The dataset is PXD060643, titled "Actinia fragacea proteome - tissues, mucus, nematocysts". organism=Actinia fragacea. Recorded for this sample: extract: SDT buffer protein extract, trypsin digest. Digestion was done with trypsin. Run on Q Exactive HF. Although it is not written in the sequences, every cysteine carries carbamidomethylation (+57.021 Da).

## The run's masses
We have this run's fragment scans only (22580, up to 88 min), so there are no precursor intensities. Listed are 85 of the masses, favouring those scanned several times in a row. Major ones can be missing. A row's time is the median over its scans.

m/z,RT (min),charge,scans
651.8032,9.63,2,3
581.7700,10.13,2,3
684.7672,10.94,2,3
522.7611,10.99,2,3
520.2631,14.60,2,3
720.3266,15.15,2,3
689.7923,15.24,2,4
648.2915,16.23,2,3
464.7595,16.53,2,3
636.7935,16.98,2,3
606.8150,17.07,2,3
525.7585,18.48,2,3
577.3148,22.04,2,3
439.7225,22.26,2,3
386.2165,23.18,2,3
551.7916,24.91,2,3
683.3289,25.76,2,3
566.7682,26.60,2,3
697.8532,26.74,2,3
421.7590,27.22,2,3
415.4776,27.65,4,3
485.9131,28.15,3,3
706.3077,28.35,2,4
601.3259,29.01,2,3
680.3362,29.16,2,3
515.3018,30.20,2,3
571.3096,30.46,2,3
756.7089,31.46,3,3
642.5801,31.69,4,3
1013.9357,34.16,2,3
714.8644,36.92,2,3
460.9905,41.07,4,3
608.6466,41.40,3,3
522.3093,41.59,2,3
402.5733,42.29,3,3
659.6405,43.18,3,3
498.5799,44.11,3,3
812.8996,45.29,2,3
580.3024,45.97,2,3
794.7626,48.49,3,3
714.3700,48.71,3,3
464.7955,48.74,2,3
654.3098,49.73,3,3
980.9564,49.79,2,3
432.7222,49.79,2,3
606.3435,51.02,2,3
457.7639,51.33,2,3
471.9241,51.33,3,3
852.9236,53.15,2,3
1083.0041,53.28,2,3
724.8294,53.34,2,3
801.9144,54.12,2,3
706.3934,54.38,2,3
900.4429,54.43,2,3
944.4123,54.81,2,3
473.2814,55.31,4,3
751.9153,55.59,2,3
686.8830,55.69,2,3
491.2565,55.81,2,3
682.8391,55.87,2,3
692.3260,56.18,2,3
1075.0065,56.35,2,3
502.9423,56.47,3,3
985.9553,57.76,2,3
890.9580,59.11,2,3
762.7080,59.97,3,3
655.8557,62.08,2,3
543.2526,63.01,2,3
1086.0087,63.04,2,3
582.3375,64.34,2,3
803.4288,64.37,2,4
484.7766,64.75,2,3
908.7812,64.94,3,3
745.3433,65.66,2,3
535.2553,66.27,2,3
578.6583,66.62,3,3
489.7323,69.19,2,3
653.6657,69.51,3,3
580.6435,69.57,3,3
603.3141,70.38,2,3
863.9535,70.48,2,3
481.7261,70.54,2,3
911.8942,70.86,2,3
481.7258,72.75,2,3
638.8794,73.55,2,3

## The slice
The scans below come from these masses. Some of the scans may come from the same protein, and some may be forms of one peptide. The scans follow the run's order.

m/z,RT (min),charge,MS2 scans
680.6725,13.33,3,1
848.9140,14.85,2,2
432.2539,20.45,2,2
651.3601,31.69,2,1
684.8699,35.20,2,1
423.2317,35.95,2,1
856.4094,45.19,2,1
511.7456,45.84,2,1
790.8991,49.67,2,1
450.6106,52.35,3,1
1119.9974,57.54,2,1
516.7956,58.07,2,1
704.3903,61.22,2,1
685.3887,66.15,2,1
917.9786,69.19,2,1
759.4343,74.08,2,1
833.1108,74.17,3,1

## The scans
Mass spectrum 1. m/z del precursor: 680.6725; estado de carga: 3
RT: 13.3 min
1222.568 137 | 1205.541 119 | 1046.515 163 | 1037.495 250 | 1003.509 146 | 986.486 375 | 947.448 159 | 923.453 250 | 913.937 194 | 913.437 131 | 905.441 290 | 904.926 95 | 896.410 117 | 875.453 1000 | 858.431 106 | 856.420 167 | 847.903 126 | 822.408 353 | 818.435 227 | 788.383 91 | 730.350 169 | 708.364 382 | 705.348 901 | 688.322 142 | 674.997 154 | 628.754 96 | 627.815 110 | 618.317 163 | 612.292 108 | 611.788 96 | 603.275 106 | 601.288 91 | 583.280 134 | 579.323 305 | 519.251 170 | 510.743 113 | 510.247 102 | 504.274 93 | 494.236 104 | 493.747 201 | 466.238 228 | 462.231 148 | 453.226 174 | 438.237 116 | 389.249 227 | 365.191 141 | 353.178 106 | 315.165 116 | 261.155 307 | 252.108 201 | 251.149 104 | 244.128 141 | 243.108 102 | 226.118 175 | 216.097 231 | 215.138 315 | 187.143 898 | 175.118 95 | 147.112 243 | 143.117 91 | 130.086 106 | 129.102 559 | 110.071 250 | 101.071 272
Peaks accounted for: 147.11 (y1 +K), 261.16 (y2 +N), 389.25 (y3 +K), 504.27 (y4 +D), 618.32 (y5 +N), 705.35 (y6 +S), 353.18 (y6^2), 818.44 (y7 +L), 875.45 (y8 +G), 1003.51 (y9 +Q), 856.42 (y15^2), 913.44 (y16^2 +N), 215.14 (b2 +TI), 466.24 (b4 +NH), 579.32 (b5 +L), 708.36 (b6 +E), 822.41 (b7 +N), 923.45 (b8 +T), 462.23 (b8^2), 1037.50 (b9 +N), 519.25 (b9^2), 583.28 (b10^2 +Q), 1222.57 (b11 +G), 611.79 (b11^2), 947.45 (b17^2), 129.10 (y1-H2O), 130.09 (y1-NH3), 244.13 (y2-NH3), 601.29 (y5-NH3), 688.32 (y6-NH3), 858.43 (y8-NH3), 986.49 (y9-NH3), 493.75 (y9-NH3^2), 847.90 (y15-NH3^2), 904.93 (y16-NH3^2), 905.44 (b8-H2O), 453.23 (b8-H2O^2), 510.25 (b9-H2O^2), 510.74 (b9-NH3^2), 1205.54 (b11-NH3), 603.28 (b11-NH3^2), 187.14 (a2), 675.00 (p-NH3^3), 216.10 (NT internal), 243.11 (NQ internal), 251.15 (HL internal), 252.11 (NH internal), 315.17 (LSN internal), 365.19 (INH internal), 494.24 (NHLE internal), 101.07 (Q immonium), 110.07 (H immonium), 612.29 (b11^2 isotope), 913.94 (y16^2 isotope)
Putative peptide: TINHLENTNQGLSNDKNK
Probability correct: 99%
Alternatives: none

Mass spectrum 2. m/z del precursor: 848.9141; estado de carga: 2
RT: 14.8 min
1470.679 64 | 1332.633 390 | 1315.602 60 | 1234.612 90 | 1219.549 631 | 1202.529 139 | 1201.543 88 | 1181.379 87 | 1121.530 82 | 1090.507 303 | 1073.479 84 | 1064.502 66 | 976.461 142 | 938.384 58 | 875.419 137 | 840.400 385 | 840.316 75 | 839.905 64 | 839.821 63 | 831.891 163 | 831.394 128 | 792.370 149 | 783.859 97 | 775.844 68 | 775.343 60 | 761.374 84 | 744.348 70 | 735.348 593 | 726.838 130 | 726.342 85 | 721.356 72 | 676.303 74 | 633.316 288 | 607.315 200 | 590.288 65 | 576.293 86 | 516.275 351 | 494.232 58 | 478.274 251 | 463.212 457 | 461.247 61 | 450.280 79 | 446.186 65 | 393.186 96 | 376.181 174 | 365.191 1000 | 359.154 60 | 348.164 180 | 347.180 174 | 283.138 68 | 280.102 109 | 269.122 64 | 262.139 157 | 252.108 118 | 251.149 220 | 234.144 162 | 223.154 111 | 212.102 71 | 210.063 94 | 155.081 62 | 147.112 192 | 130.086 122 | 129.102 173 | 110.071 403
Peaks accounted for: 147.11 (y1 +K), 262.14 (y2 +D), 376.18 (y3 +N), 463.21 (y4 +S), 576.29 (y5 +L), 633.32 (y6 +G), 761.37 (y7 +Q), 875.42 (y8 +N), 976.46 (y9 +T), 1090.51 (y10 +N), 1219.55 (y11 +E), 1332.63 (y12 +L), 735.35 (y13^2 +H), 792.37 (y14^2 +N), 365.19 (b3 +INH), 478.27 (b4 +L), 607.32 (b5 +E), 721.36 (b6 +N), 1064.50 (b9 +TNQ), 1121.53 (b10 +G), 1234.61 (b11 +L), 129.10 (y1-H2O), 130.09 (y1-NH3), 359.15 (y3-NH3), 446.19 (y4-NH3), 744.35 (y7-NH3), 1073.48 (y10-NH3), 1201.54 (y11-H2O), 1202.53 (y11-NH3), 1315.60 (y12-NH3), 726.34 (y13-H2O^2), 726.84 (y13-NH3^2), 783.86 (y14-NH3^2), 347.18 (b3-H2O), 348.16 (b3-NH3), 461.25 (b4-NH3), 590.29 (b5-NH3), 450.28 (a4), 839.91 (p-H2O^2), 840.40 (p-NH3^2), 223.15 (HL-CO internal), 251.15 (HL internal), 252.11 (NH internal), 494.23 (NHLE internal), 110.07 (H immonium)
Putative peptide: INHLENTNQGLSNDK
Probability correct: 99%
Alternatives: none

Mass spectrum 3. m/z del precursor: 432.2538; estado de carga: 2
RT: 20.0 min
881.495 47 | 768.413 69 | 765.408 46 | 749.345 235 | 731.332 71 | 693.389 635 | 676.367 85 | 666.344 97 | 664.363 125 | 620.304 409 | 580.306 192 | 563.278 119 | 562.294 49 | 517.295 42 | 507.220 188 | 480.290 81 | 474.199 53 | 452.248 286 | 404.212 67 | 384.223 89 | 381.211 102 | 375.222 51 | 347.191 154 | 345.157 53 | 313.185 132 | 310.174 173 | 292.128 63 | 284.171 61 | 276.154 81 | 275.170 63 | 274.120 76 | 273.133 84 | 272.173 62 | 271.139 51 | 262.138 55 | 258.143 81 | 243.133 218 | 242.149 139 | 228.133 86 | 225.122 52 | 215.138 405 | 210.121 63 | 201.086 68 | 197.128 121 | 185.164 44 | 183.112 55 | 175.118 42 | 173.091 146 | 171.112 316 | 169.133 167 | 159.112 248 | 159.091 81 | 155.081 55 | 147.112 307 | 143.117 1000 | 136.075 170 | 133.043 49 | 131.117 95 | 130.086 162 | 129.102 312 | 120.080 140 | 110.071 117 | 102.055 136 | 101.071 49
Peaks accounted for: 147.11 (y1 +K), 310.17 (y2 +Y), 381.21 (y3 +A), 452.25 (y4 +A), 580.31 (y5 +Q), 693.39 (y6 +L), 171.11 (b2 +AV), 129.10 (y1-H2O), 130.09 (y1-NH3), 563.28 (y5-NH3), 676.37 (y6-NH3), 143.12 (a2), 271.14 (QAA internal), 313.19 (LQA internal), 384.22 (LQAA internal), 101.07 (Q immonium), 136.08 (Y immonium)
Putative peptide: AVLQAAYK
Probability correct: 99%
Alternatives: none

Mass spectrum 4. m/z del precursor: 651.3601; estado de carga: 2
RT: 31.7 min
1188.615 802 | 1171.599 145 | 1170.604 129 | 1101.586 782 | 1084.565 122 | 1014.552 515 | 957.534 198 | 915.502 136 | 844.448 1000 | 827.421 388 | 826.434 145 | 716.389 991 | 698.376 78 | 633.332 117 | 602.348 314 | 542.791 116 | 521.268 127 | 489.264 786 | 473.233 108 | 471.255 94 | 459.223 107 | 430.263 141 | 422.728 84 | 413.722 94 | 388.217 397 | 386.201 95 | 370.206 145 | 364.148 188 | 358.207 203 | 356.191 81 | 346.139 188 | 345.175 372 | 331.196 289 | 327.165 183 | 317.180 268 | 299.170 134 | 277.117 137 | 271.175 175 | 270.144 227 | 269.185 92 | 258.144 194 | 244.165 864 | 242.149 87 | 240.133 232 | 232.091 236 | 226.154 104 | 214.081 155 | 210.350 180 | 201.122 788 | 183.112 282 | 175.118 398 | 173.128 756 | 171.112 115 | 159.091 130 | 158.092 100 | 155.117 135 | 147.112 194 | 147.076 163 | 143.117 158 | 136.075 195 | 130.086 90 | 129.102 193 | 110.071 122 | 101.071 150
Peaks accounted for: 147.11 (y1 +K), 244.17 (y2 +P), 331.20 (y3 +S), 388.22 (y4 +G), 489.26 (y5 +T), 602.35 (y6 +L), 716.39 (y7 +N), 844.45 (y8 +Q), 422.73 (y8^2), 957.53 (y9 +L), 1014.55 (y10 +G), 1101.59 (y11 +S), 1188.62 (y12 +S), 201.12 (b2 +IS), 345.18 (b4 +SG), 129.10 (y1-H2O), 130.09 (y1-NH3), 226.15 (y2-H2O), 370.21 (y4-H2O), 471.26 (y5-H2O), 698.38 (y7-H2O), 826.43 (y8-H2O), 827.42 (y8-NH3), 413.72 (y8-H2O^2), 1084.57 (y11-NH3), 1170.60 (y12-H2O), 1171.60 (y12-NH3), 183.11 (b2-H2O), 270.14 (b3-H2O), 327.17 (b4-H2O), 173.13 (a2), 317.18 (a4), 143.12 (GL-CO internal), 171.11 (GL internal), 214.08 (SSG-H2O internal), 232.09 (SSG internal), 240.13 (SGL-H2O internal), 242.15 (LQ internal), 258.14 (SGL internal), 299.17 (GLQ internal), 356.19 (LQN internal), 386.20 (SGLQ internal), 101.07 (Q immonium)
Putative peptide: ISSGLQNLTGSPK
Probability correct: 99%
Alternatives: none

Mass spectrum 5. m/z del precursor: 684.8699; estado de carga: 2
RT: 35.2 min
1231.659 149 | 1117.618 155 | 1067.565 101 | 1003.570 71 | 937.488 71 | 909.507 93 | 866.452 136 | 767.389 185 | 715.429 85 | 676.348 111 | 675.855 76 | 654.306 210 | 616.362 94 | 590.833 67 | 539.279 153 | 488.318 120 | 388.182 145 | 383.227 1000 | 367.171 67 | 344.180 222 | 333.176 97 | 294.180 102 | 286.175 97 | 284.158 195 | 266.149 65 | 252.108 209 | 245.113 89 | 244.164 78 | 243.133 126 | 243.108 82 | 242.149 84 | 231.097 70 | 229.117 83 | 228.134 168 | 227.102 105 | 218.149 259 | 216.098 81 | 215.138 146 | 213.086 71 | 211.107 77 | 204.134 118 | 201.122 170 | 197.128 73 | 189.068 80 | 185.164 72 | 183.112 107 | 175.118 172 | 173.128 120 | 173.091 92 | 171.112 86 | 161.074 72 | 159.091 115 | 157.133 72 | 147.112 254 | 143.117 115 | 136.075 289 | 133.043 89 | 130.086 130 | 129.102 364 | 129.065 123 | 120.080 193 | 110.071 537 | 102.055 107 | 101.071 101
Peaks accounted for: 147.11 (y1 +K), 218.15 (y2 +A), 333.18 (y3 +D), 616.36 (y6 +LAV), 715.43 (y7 +V), 909.51 (y9 +GH), 590.83 (y12^2 +LSA), 189.07 (b2 +GM), 654.31 (b7), 866.45 (b9 +VL), 937.49 (b10 +A), 129.10 (y1-H2O), 130.09 (y1-NH3), 201.12 (y2-NH3), 161.07 (a2), 675.86 (p-H2O^2), 676.35 (p-NH3^2), 216.10 (SAG internal), 110.07 (H immonium)
Putative peptide: GMLSAGHVLAVDAK
Probability correct: 99%
Alternatives: none

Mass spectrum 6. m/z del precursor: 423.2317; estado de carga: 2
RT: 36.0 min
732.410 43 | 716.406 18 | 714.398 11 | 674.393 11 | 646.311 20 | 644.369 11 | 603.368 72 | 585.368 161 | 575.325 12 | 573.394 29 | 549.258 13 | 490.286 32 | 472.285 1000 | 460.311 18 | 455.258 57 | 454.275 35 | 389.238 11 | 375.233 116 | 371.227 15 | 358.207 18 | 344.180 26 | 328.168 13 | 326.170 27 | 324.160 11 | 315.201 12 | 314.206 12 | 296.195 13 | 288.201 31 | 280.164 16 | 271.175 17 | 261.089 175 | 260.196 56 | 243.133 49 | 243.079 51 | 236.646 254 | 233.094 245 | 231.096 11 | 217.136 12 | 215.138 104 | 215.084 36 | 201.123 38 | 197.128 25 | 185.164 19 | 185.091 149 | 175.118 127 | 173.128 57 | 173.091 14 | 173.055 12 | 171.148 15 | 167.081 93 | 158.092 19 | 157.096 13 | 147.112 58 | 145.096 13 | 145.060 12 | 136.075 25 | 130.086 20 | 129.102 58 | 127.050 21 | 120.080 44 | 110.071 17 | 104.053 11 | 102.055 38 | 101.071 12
Peaks accounted for: 175.12 (y1 +R), 288.20 (y2 +L), 375.23 (y3 +S), 472.29 (y4 +P), 236.65 (y4^2), 585.37 (y5 +I), 716.41 (y6 +M), 261.09 (b2 +EM), 158.09 (y1-NH3), 271.18 (y2-NH3), 358.21 (y3-NH3), 454.28 (y4-H2O), 455.26 (y4-NH3), 243.08 (b2-H2O), 102.06 (a1), 233.09 (a2), 157.10 (PS-CO internal), 167.08 (PS-H2O internal), 173.13 (SL-CO internal), 185.09 (PS internal), 201.12 (SL internal), 104.05 (M immonium)
Putative peptide: EMIPSLR
Probability correct: 99%
Alternatives: none

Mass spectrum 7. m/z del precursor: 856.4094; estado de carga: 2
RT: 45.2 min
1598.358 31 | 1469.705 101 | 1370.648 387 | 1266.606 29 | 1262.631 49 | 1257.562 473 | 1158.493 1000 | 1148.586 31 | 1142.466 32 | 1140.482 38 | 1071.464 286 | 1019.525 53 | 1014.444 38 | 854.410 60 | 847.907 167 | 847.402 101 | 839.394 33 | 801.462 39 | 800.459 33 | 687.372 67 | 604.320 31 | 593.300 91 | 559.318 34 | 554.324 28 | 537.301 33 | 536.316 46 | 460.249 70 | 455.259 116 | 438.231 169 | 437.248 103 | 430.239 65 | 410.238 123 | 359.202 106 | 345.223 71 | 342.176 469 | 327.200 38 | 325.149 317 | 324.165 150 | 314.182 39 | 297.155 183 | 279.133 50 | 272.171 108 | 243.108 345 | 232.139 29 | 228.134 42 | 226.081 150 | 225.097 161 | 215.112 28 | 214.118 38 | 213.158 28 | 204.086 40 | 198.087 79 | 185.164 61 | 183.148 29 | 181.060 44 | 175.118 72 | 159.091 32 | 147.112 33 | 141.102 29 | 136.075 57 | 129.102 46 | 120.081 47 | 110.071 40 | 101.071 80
Peaks accounted for: 175.12 (y1 +R), 272.17 (y2 +P), 359.20 (y3 +S), 430.24 (y4 +A), 593.30 (y5 +Y), 854.41 (y7 +NF), 1014.44 (y8 +C), 1071.46 (y9 +G), 1158.49 (y10 +S), 1257.56 (y11 +V), 1370.65 (y12 +L), 1469.71 (y13 +V), 243.11 (b2 +QN), 342.18 (b3 +V), 455.26 (b4 +L), 554.32 (b5 +V), 1140.48 (y10-H2O), 225.10 (b2-H2O), 226.08 (b2-NH3), 324.17 (b3-H2O), 325.15 (b3-NH3), 437.25 (b4-H2O), 438.23 (b4-NH3), 536.32 (b5-H2O), 537.30 (b5-NH3), 101.07 (a1), 215.11 (a2), 314.18 (a3), 847.40 (p-H2O^2), 185.16 (VL-CO internal), 213.16 (VL internal), 214.12 (NV internal), 327.20 (NVL internal), 120.08 (F immonium), 136.08 (Y immonium), 847.91 (p-H2O^2 isotope)
Putative peptide: QNVLVSGCNFYASPR
Probability correct: 90%
Alternatives: none

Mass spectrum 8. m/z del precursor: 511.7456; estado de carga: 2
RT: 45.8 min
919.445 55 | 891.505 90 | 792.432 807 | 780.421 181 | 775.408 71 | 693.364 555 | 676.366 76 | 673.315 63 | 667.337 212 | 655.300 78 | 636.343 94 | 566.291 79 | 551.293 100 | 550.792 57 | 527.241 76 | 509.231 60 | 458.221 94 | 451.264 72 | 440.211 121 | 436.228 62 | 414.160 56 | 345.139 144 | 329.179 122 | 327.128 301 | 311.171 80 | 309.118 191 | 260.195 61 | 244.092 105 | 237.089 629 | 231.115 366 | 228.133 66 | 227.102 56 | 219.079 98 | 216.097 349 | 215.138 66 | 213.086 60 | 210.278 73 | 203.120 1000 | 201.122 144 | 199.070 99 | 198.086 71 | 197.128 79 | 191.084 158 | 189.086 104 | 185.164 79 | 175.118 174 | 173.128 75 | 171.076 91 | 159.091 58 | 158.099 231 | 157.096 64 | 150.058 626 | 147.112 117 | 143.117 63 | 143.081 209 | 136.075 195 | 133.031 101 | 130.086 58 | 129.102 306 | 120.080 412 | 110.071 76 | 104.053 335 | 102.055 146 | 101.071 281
Peaks accounted for: 150.06 (y1 +M), 237.09 (y2 +S), 345.14 (b3 +ESQ), 458.22 (b4 +L), 673.32 (b6 +SQ), 219.08 (y2-H2O), 199.07 (b2-H2O), 327.13 (b3-H2O), 440.21 (b4-H2O), 527.24 (b5-H2O), 655.30 (b6-H2O), 102.06 (a1), 189.09 (a2), 311.17 (SQL-H2O internal), 329.18 (SQL internal), 101.07 (Q immonium), 104.05 (M immonium)
Putative peptide: ESQLSQISM
Probability correct: 99%
Alternatives: none

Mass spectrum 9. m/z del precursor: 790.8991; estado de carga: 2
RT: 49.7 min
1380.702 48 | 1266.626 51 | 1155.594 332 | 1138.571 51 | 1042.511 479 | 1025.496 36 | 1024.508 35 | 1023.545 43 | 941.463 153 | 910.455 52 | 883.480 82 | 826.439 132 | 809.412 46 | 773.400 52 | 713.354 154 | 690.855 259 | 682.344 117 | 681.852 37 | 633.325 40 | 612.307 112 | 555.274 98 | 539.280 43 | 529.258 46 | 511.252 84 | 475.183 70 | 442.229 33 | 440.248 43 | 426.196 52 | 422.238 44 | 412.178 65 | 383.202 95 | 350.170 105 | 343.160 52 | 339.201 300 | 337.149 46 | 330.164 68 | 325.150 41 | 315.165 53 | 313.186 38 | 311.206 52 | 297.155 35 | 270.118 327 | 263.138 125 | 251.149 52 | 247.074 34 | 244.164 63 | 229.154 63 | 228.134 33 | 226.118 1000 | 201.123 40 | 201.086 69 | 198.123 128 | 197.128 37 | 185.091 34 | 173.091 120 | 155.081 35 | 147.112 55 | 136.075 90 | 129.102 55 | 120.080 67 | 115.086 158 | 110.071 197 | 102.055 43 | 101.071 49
Peaks accounted for: 270.12 (y2 +HN), 383.20 (y3 +L), 612.31 (y5 +TQ), 713.35 (y6 +T), 826.44 (y7 +L), 941.46 (y8 +D), 1042.51 (y9 +T), 1155.59 (y10 +I), 1380.70 (y12 +PQ), 690.86 (y12^2), 201.09 (b2 +AE), 426.20 (b4 +PQ), 539.28 (b5 +I), 809.41 (y7-NH3), 1024.51 (y9-H2O), 1138.57 (y10-NH3), 1266.63 (y11-NH3), 633.33 (y11-H2O^2), 681.85 (y12-H2O^2), 682.34 (y12-NH3^2), 173.09 (a2), 198.12 (PQ-CO internal), 226.12 (PQ internal), 251.15 (LH internal), 330.16 (ITD internal), 339.20 (PQI internal), 440.25 (PQIT internal), 555.27 (PQITD internal), 101.07 (Q immonium), 102.06 (E immonium), 110.07 (H immonium)
Putative peptide: AEPQITDLTTQLHN
Probability correct: 99%
Alternatives: none

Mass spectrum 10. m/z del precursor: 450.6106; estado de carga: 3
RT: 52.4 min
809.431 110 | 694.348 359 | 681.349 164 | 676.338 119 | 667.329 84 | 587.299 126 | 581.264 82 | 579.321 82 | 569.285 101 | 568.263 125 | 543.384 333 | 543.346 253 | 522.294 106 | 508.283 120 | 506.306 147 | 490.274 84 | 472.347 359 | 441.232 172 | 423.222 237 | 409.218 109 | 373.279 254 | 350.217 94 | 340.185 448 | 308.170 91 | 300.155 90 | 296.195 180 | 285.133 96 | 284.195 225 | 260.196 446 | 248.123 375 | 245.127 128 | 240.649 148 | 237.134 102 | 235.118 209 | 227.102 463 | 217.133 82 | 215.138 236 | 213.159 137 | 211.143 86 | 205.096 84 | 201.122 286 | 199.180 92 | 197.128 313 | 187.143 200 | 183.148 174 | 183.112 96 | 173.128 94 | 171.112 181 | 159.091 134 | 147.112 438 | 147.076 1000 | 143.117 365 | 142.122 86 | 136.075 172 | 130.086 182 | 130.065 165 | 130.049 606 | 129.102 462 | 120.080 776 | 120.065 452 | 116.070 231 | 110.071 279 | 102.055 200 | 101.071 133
Peaks accounted for: 147.11 (y1 +K), 260.20 (y2 +L), 373.28 (y3 +I), 187.14 (y3^2), 472.35 (y4 +V), 543.38 (y5 +A), 171.11 (b2 +LG), 308.17 (b3 +H), 409.22 (b4 +T), 508.28 (b5 +V), 579.32 (b6 +A), 694.35 (b7 +D), 129.10 (y1-H2O), 130.09 (y1-NH3), 490.27 (b5-H2O), 676.34 (b7-H2O), 143.12 (a2), 284.20 (LAV internal), 300.16 (ADL internal), 110.07 (H immonium)
Putative peptide: LGHTVADLAVILK
Probability correct: 99%
Alternatives: none

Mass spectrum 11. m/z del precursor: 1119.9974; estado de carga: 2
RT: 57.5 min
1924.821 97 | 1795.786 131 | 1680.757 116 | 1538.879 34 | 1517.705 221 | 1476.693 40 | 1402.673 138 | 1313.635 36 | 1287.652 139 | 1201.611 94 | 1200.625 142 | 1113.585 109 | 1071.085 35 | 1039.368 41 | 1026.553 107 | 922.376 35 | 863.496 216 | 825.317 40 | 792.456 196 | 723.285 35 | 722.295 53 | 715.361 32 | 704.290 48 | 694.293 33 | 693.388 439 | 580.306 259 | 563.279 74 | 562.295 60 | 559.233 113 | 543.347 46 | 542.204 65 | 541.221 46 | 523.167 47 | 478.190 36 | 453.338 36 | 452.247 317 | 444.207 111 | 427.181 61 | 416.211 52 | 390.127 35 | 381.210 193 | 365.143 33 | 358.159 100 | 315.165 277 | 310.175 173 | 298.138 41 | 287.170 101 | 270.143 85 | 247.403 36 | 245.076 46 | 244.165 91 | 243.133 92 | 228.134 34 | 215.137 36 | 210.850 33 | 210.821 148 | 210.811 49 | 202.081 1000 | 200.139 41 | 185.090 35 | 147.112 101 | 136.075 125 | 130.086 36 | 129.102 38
Compared with scan 3, the neutral mass is about 1375.49 Da heavier. Shared peaks include that scan's y1, y2, y3, y4, y5 and y6.
Peaks accounted for: 147.11 (y1 +K), 310.18 (y2 +Y), 381.21 (y3 +A), 452.25 (y4 +A), 580.31 (y5 +Q), 693.39 (y6 +L), 792.46 (y7 +V), 863.50 (y8 +A), 1026.55 (y9 +Y), 1113.59 (y10 +S), 1200.63 (y11 +S), 1287.65 (y12 +S), 1402.67 (y13 +D), 1517.71 (y14 +D), 1680.76 (y15 +Y), 1795.79 (y16 +D), 1924.82 (y17 +E), 202.08 (b2 +SN), 315.17 (b3 +I), 444.21 (b4 +E), 559.23 (b5 +D), 722.30 (b6 +Y), 1039.37 (b9 +DDS), 129.10 (y1-H2O), 130.09 (y1-NH3), 563.28 (y5-NH3), 298.14 (b3-NH3), 427.18 (b4-NH3), 541.22 (b5-H2O), 542.20 (b5-NH3), 704.29 (b6-H2O), 287.17 (a3), 416.21 (a4), 200.14 (NI-CO internal), 215.14 (IE-CO internal), 228.13 (NI internal), 243.13 (IE internal), 245.08 (ED internal), 358.16 (IED internal), 523.17 (EDYD internal), 136.08 (Y immonium)
Putative peptide: SNIEDYDDSSSYAVLQAAYK
Probability correct: 90%
Alternatives: none

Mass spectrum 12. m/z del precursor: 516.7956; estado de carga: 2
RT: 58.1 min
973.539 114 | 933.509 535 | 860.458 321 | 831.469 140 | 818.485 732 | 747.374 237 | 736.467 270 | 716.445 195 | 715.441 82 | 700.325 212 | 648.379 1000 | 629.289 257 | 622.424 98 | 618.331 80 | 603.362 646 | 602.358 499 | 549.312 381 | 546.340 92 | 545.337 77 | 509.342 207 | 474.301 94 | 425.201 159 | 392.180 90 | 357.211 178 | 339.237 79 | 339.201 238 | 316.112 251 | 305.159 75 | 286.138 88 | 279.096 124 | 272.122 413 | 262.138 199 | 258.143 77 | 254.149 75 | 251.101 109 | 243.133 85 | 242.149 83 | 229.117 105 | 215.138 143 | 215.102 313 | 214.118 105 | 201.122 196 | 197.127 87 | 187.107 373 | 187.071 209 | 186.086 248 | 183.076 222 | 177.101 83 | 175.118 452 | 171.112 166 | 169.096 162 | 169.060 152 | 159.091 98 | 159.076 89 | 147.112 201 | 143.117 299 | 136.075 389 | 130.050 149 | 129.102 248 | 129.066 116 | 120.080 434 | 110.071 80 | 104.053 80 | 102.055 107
Peaks accounted for: 175.12 (y1 +R), 549.31 (y4 +NLF), 648.38 (y5 +V), 818.49 (y7 +GI), 933.51 (y8 +D), 215.10 (b2 +VD), 272.12 (b3 +G), 305.16 (y2-NH3), 187.11 (a2), 286.14 (DGI internal), 120.08 (F immonium)
Putative peptide: VDGIVNLFR
Probability correct: 99%
Alternatives: none

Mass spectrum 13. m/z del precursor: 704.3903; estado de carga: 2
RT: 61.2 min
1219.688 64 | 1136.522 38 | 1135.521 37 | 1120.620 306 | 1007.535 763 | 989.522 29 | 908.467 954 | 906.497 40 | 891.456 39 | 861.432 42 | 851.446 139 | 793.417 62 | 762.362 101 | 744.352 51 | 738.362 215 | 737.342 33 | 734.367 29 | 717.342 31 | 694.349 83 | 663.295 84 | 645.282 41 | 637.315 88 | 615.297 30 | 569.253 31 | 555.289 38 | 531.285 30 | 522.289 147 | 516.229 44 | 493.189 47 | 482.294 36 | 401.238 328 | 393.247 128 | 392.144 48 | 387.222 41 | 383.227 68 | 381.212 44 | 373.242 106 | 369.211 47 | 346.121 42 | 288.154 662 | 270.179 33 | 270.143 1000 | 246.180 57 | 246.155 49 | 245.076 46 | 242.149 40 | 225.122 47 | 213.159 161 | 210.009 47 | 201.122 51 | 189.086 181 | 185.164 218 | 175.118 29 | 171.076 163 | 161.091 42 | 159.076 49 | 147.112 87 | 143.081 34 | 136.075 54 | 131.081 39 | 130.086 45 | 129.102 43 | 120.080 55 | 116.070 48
Peaks accounted for: 147.11 (y1 +K), 246.18 (y2 +V), 393.25 (y3 +F), 522.29 (y4 +E), 637.32 (y5 +D), 738.36 (y6 +T), 851.45 (y7 +L), 908.47 (y8 +G), 1007.54 (y9 +V), 1120.62 (y10 +I), 1219.69 (y11 +V), 189.09 (b2 +ST), 288.15 (b3 +V), 401.24 (b4 +I), 129.10 (y1-H2O), 130.09 (y1-NH3), 989.52 (y9-H2O), 171.08 (b2-H2O), 270.14 (b3-H2O), 383.23 (b4-H2O), 482.29 (b5-H2O), 161.09 (a2), 373.24 (a4), 185.16 (VI-CO internal), 201.12 (TV internal), 213.16 (VI internal), 245.08 (DE internal), 270.18 (IVG internal), 346.12 (TDE internal), 392.14 (DEF internal), 493.19 (TDEF internal), 120.08 (F immonium)
Putative peptide: STVIVGLTDEFVK
Probability correct: 99%
Alternatives: none

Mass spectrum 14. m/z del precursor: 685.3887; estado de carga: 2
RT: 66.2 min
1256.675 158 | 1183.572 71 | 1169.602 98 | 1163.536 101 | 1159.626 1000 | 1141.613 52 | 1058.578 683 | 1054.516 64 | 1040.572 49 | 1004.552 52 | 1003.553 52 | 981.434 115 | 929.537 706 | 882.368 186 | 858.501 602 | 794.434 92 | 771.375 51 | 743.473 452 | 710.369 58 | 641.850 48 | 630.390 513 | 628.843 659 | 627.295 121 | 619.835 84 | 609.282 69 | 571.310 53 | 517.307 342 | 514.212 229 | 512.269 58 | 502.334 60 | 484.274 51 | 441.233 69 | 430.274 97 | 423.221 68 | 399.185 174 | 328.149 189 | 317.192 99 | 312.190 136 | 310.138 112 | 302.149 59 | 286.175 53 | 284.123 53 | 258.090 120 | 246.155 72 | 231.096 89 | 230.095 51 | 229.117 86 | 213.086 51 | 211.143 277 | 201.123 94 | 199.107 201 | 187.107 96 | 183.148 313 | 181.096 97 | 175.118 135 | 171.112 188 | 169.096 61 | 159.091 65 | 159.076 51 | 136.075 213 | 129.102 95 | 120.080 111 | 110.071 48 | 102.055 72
Peaks accounted for: 175.12 (y1 +R), 246.16 (y2 +A), 317.19 (y3 +A), 430.27 (y4 +L), 517.31 (y5 +S), 630.39 (y6 +L), 743.47 (y7 +I), 858.50 (y8 +D), 929.54 (y9 +A), 1058.58 (y10 +E), 1159.63 (y11 +T), 1256.68 (y12 +P), 628.84 (y12^2), 211.14 (b2 +LP), 312.19 (b3 +T), 441.23 (b4 +E), 512.27 (b5 +A), 627.30 (b6 +D), 1040.57 (y10-H2O), 1141.61 (y11-H2O), 571.31 (y11-H2O^2), 619.84 (y12-H2O^2), 423.22 (b4-H2O), 609.28 (b6-H2O), 183.15 (a2), 484.27 (a5), 171.11 (PT-CO internal), 181.10 (PT-H2O internal), 199.11 (PT internal), 201.12 (LS internal), 213.09 (TE-H2O internal), 229.12 (DI internal), 231.10 (TE internal), 310.14 (PTE-H2O internal), 328.15 (PTE internal), 399.19 (PTEA internal), 514.21 (PTEAD internal), 102.06 (E immonium)
Putative peptide: LPTEADILSLAAR
Probability correct: 99%
Alternatives: none

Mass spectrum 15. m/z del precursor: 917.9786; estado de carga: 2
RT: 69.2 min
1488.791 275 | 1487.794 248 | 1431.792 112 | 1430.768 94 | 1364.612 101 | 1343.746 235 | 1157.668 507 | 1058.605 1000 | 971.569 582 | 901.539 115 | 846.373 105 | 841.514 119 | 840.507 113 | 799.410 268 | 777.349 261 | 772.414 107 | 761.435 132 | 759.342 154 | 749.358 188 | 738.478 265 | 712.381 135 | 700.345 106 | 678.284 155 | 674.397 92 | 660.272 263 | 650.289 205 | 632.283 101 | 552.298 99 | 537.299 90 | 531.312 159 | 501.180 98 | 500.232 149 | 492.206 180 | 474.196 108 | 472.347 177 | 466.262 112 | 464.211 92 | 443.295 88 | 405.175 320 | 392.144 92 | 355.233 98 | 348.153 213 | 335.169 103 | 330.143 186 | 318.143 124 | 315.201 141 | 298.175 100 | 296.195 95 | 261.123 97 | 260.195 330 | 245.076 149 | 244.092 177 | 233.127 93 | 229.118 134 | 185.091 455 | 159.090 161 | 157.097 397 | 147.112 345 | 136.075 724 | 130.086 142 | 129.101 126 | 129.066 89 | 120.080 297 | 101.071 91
Peaks accounted for: 147.11 (y1 +K), 260.20 (y2 +I), 472.35 (y4 +LV), 674.40 (y6 +SD), 761.44 (y7 +S), 971.57 (y9 +PI), 1058.61 (y10 +S), 1157.67 (y11 +V), 1343.75 (y12 +W), 1430.77 (y13 +S), 1487.79 (y14 +G), 185.09 (b2 +SP), 348.15 (b3 +Y), 405.18 (b4 +G), 492.21 (b5 +S), 678.28 (b6 +W), 777.35 (b7 +V), 129.10 (y1-H2O), 130.09 (y1-NH3), 330.14 (b3-H2O), 474.20 (b5-H2O), 660.27 (b6-H2O), 759.34 (b7-H2O), 846.37 (b8-H2O), 157.10 (a2), 464.21 (a5), 650.29 (a6), 749.36 (a7), 229.12 (DL internal), 233.13 (PY-CO internal), 261.12 (PY internal), 298.18 (SPI internal), 318.14 (PYG internal), 500.23 (PISSD internal), 136.08 (Y immonium), 159.09 (W immonium), 1488.79 (y14 isotope)
Putative peptide: SPYGSWVSPISSDLVIK
Probability correct: 99%
Alternatives: none

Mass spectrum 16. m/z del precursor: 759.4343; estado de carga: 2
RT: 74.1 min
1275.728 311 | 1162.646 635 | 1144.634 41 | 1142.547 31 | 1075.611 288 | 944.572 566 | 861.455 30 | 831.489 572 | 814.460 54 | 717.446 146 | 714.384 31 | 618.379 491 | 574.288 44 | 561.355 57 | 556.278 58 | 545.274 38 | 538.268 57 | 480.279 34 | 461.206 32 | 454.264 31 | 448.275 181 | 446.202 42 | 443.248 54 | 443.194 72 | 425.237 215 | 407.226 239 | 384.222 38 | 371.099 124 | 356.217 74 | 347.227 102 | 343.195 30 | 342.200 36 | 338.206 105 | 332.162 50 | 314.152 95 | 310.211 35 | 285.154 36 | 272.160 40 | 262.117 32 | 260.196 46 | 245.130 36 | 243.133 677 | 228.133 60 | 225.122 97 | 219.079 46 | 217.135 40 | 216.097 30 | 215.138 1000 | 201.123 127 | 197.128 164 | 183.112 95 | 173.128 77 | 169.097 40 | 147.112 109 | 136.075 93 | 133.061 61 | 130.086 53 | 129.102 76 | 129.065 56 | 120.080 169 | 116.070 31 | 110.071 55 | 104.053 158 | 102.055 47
Peaks accounted for: 147.11 (y1 +K), 260.20 (y2 +L), 347.23 (y3 +S), 448.28 (y4 +T), 561.36 (y5 +L), 618.38 (y6 +G), 717.45 (y7 +V), 831.49 (y8 +N), 944.57 (y9 +I), 1075.61 (y10 +M), 1162.65 (y11 +S), 1275.73 (y12 +L), 243.13 (b2 +EI), 356.22 (b3 +L), 443.25 (b4 +S), 574.29 (b5 +M), 129.10 (y1-H2O), 130.09 (y1-NH3), 814.46 (y8-NH3), 1144.63 (y11-H2O), 225.12 (b2-H2O), 338.21 (b3-H2O), 425.24 (b4-H2O), 556.28 (b5-H2O), 102.06 (a1), 215.14 (a2), 173.13 (LS-CO internal), 183.11 (LS-H2O internal), 201.12 (LS internal), 217.14 (MI-CO internal), 219.08 (SM internal), 228.13 (IN internal), 245.13 (MI internal), 272.16 (GLT internal), 314.15 (LSM-H2O internal), 332.16 (LSM internal), 384.22 (INVG internal), 446.20 (SMIN internal), 104.05 (M immonium)
Putative peptide: EILSMINVGLTSLK
Probability correct: 99%
Alternatives: none

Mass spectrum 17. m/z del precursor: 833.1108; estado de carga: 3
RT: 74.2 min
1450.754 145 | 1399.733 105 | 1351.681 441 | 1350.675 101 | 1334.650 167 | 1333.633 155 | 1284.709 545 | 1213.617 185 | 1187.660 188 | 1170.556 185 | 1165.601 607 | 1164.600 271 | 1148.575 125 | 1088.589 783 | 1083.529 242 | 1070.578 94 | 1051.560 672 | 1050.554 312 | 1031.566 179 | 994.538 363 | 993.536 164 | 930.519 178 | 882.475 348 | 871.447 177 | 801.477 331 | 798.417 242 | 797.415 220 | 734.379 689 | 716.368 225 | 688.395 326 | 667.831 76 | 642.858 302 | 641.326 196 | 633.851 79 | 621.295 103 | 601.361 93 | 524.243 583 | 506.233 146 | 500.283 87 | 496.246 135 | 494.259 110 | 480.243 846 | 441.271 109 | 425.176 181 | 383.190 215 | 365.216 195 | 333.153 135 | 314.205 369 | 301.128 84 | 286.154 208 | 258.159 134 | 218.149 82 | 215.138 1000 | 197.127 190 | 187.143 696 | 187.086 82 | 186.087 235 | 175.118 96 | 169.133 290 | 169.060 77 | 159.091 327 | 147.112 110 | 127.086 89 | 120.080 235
Peaks accounted for: 175.12 (y1 +R), 601.36 (y5), 688.40 (y6 +S), 801.48 (y7 +L), 930.52 (y8 +E), 1031.57 (y9 +T), 1088.59 (y10 +G), 1187.66 (y11 +V), 1284.71 (y12 +P), 642.86 (y12^2), 1399.73 (y13 +D), 882.48 (y17^2), 425.18 (b4), 524.24 (b5 +V), 621.30 (b6 +P), 734.38 (b7 +I), 1213.62 (b12), 1070.58 (y10-H2O), 633.85 (y12-H2O^2), 506.23 (b5-H2O), 716.37 (b7-H2O), 496.25 (a5), 365.22 (IPPG internal), 383.19 (PGLD internal), 480.24 (PPGLD internal)
Putative peptide: ETGHVPIPPGLDPVGTELSELALR
Probability correct: 99%
Alternatives: none

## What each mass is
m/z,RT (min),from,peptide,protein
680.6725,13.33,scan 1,TINHLENTNQGLSNDKNK,Major antigen-like (A0A6P8ILG1)
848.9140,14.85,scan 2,INHLENTNQGLSNDK,Major antigen-like (A0A6P8ILG1)
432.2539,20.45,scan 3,AVLQAAYK,Major antigen-like (A0A6P8ILG1)
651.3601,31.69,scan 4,ISSGLQNLTGSPK,Acidic leucine-rich nuclear phosphoprotein 32 family member B-like (A0A6P8HDY6)
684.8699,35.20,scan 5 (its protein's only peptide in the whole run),GMLSAGHVLAVDAK,non-specific protein-tyrosine kinase (A0A6P8HEN7) (rests on one peptide)
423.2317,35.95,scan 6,EMIPSLR,Acidic leucine-rich nuclear phosphoprotein 32 family member B-like (A0A6P8HDY6)
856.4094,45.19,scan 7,QNVLVSGCNFYASPR,Uncharacterized protein LOC116297910 (A0A6P8I3Q6)
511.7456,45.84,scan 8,ESQLSQISM,Major antigen-like (A0A6P8ILG1)
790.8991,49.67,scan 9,AEPQITDLTTQLHN,Major antigen-like (A0A6P8ILG1)
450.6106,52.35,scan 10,LGHTVADLAVILK,Interleukin enhancer-binding factor 2 homolog (A0A6P8J4K0)
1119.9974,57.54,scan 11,SNIEDYDDSSSYAVLQAAYK,Major antigen-like (A0A6P8ILG1)
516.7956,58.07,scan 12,VDGIVNLFR,T-complex protein 11-like protein 1 (A0A6P8IUB7)
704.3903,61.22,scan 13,STVIVGLTDEFVK,Acidic leucine-rich nuclear phosphoprotein 32 family member B-like (A0A6P8HDY6)
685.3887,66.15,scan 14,LPTEADILSLAAR,Interleukin enhancer-binding factor 2 homolog (A0A6P8J4K0)
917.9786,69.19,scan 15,SPYGSWVSPISSDLVIK,Uncharacterized protein LOC116297910 (A0A6P8I3Q6)
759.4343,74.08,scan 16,EILSMINVGLTSLK,Acidic leucine-rich nuclear phosphoprotein 32 family member B-like (A0A6P8HDY6)
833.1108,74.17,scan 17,ETGHVPIPPGLDPVGTELSELALR,T-complex protein 11-like protein 1 (A0A6P8IUB7)

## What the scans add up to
- Scans 1, 2, 3, 8, 9 and 11: 6 peptides of Major antigen-like (LOC116302485, A0A6P8ILG1, Actinia tenebrosa). These scans cover residues 2342-2355, 2460-2477, 2530-2549 and 2682-2690 of its 2835 residues.
- Scans 4, 6, 13 and 16: 4 peptides of Acidic leucine-rich nuclear phosphoprotein 32 family member B-like (LOC116288169, A0A6P8HDY6, Actinia tenebrosa). These scans cover residues 27-39, 41-54, 72-84 and 132-138 of its 299 residues.
- Scans 7 and 15: 2 peptides of Uncharacterized protein LOC116297910 (LOC116297910, A0A6P8I3Q6, Actinia tenebrosa). These scans cover residues 6-22 and 170-184 of its 654 residues.
- Scans 10 and 14: 2 peptides of Interleukin enhancer-binding factor 2 homolog (LOC116308318, A0A6P8J4K0, Actinia tenebrosa). These scans cover residues 117-129 and 131-143 of its 406 residues.
- Scans 12 and 17: 2 peptides of T-complex protein 11-like protein 1 (LOC116304231, A0A6P8IUB7, Actinia tenebrosa). These scans cover residues 155-163 and 432-455 of its 479 residues.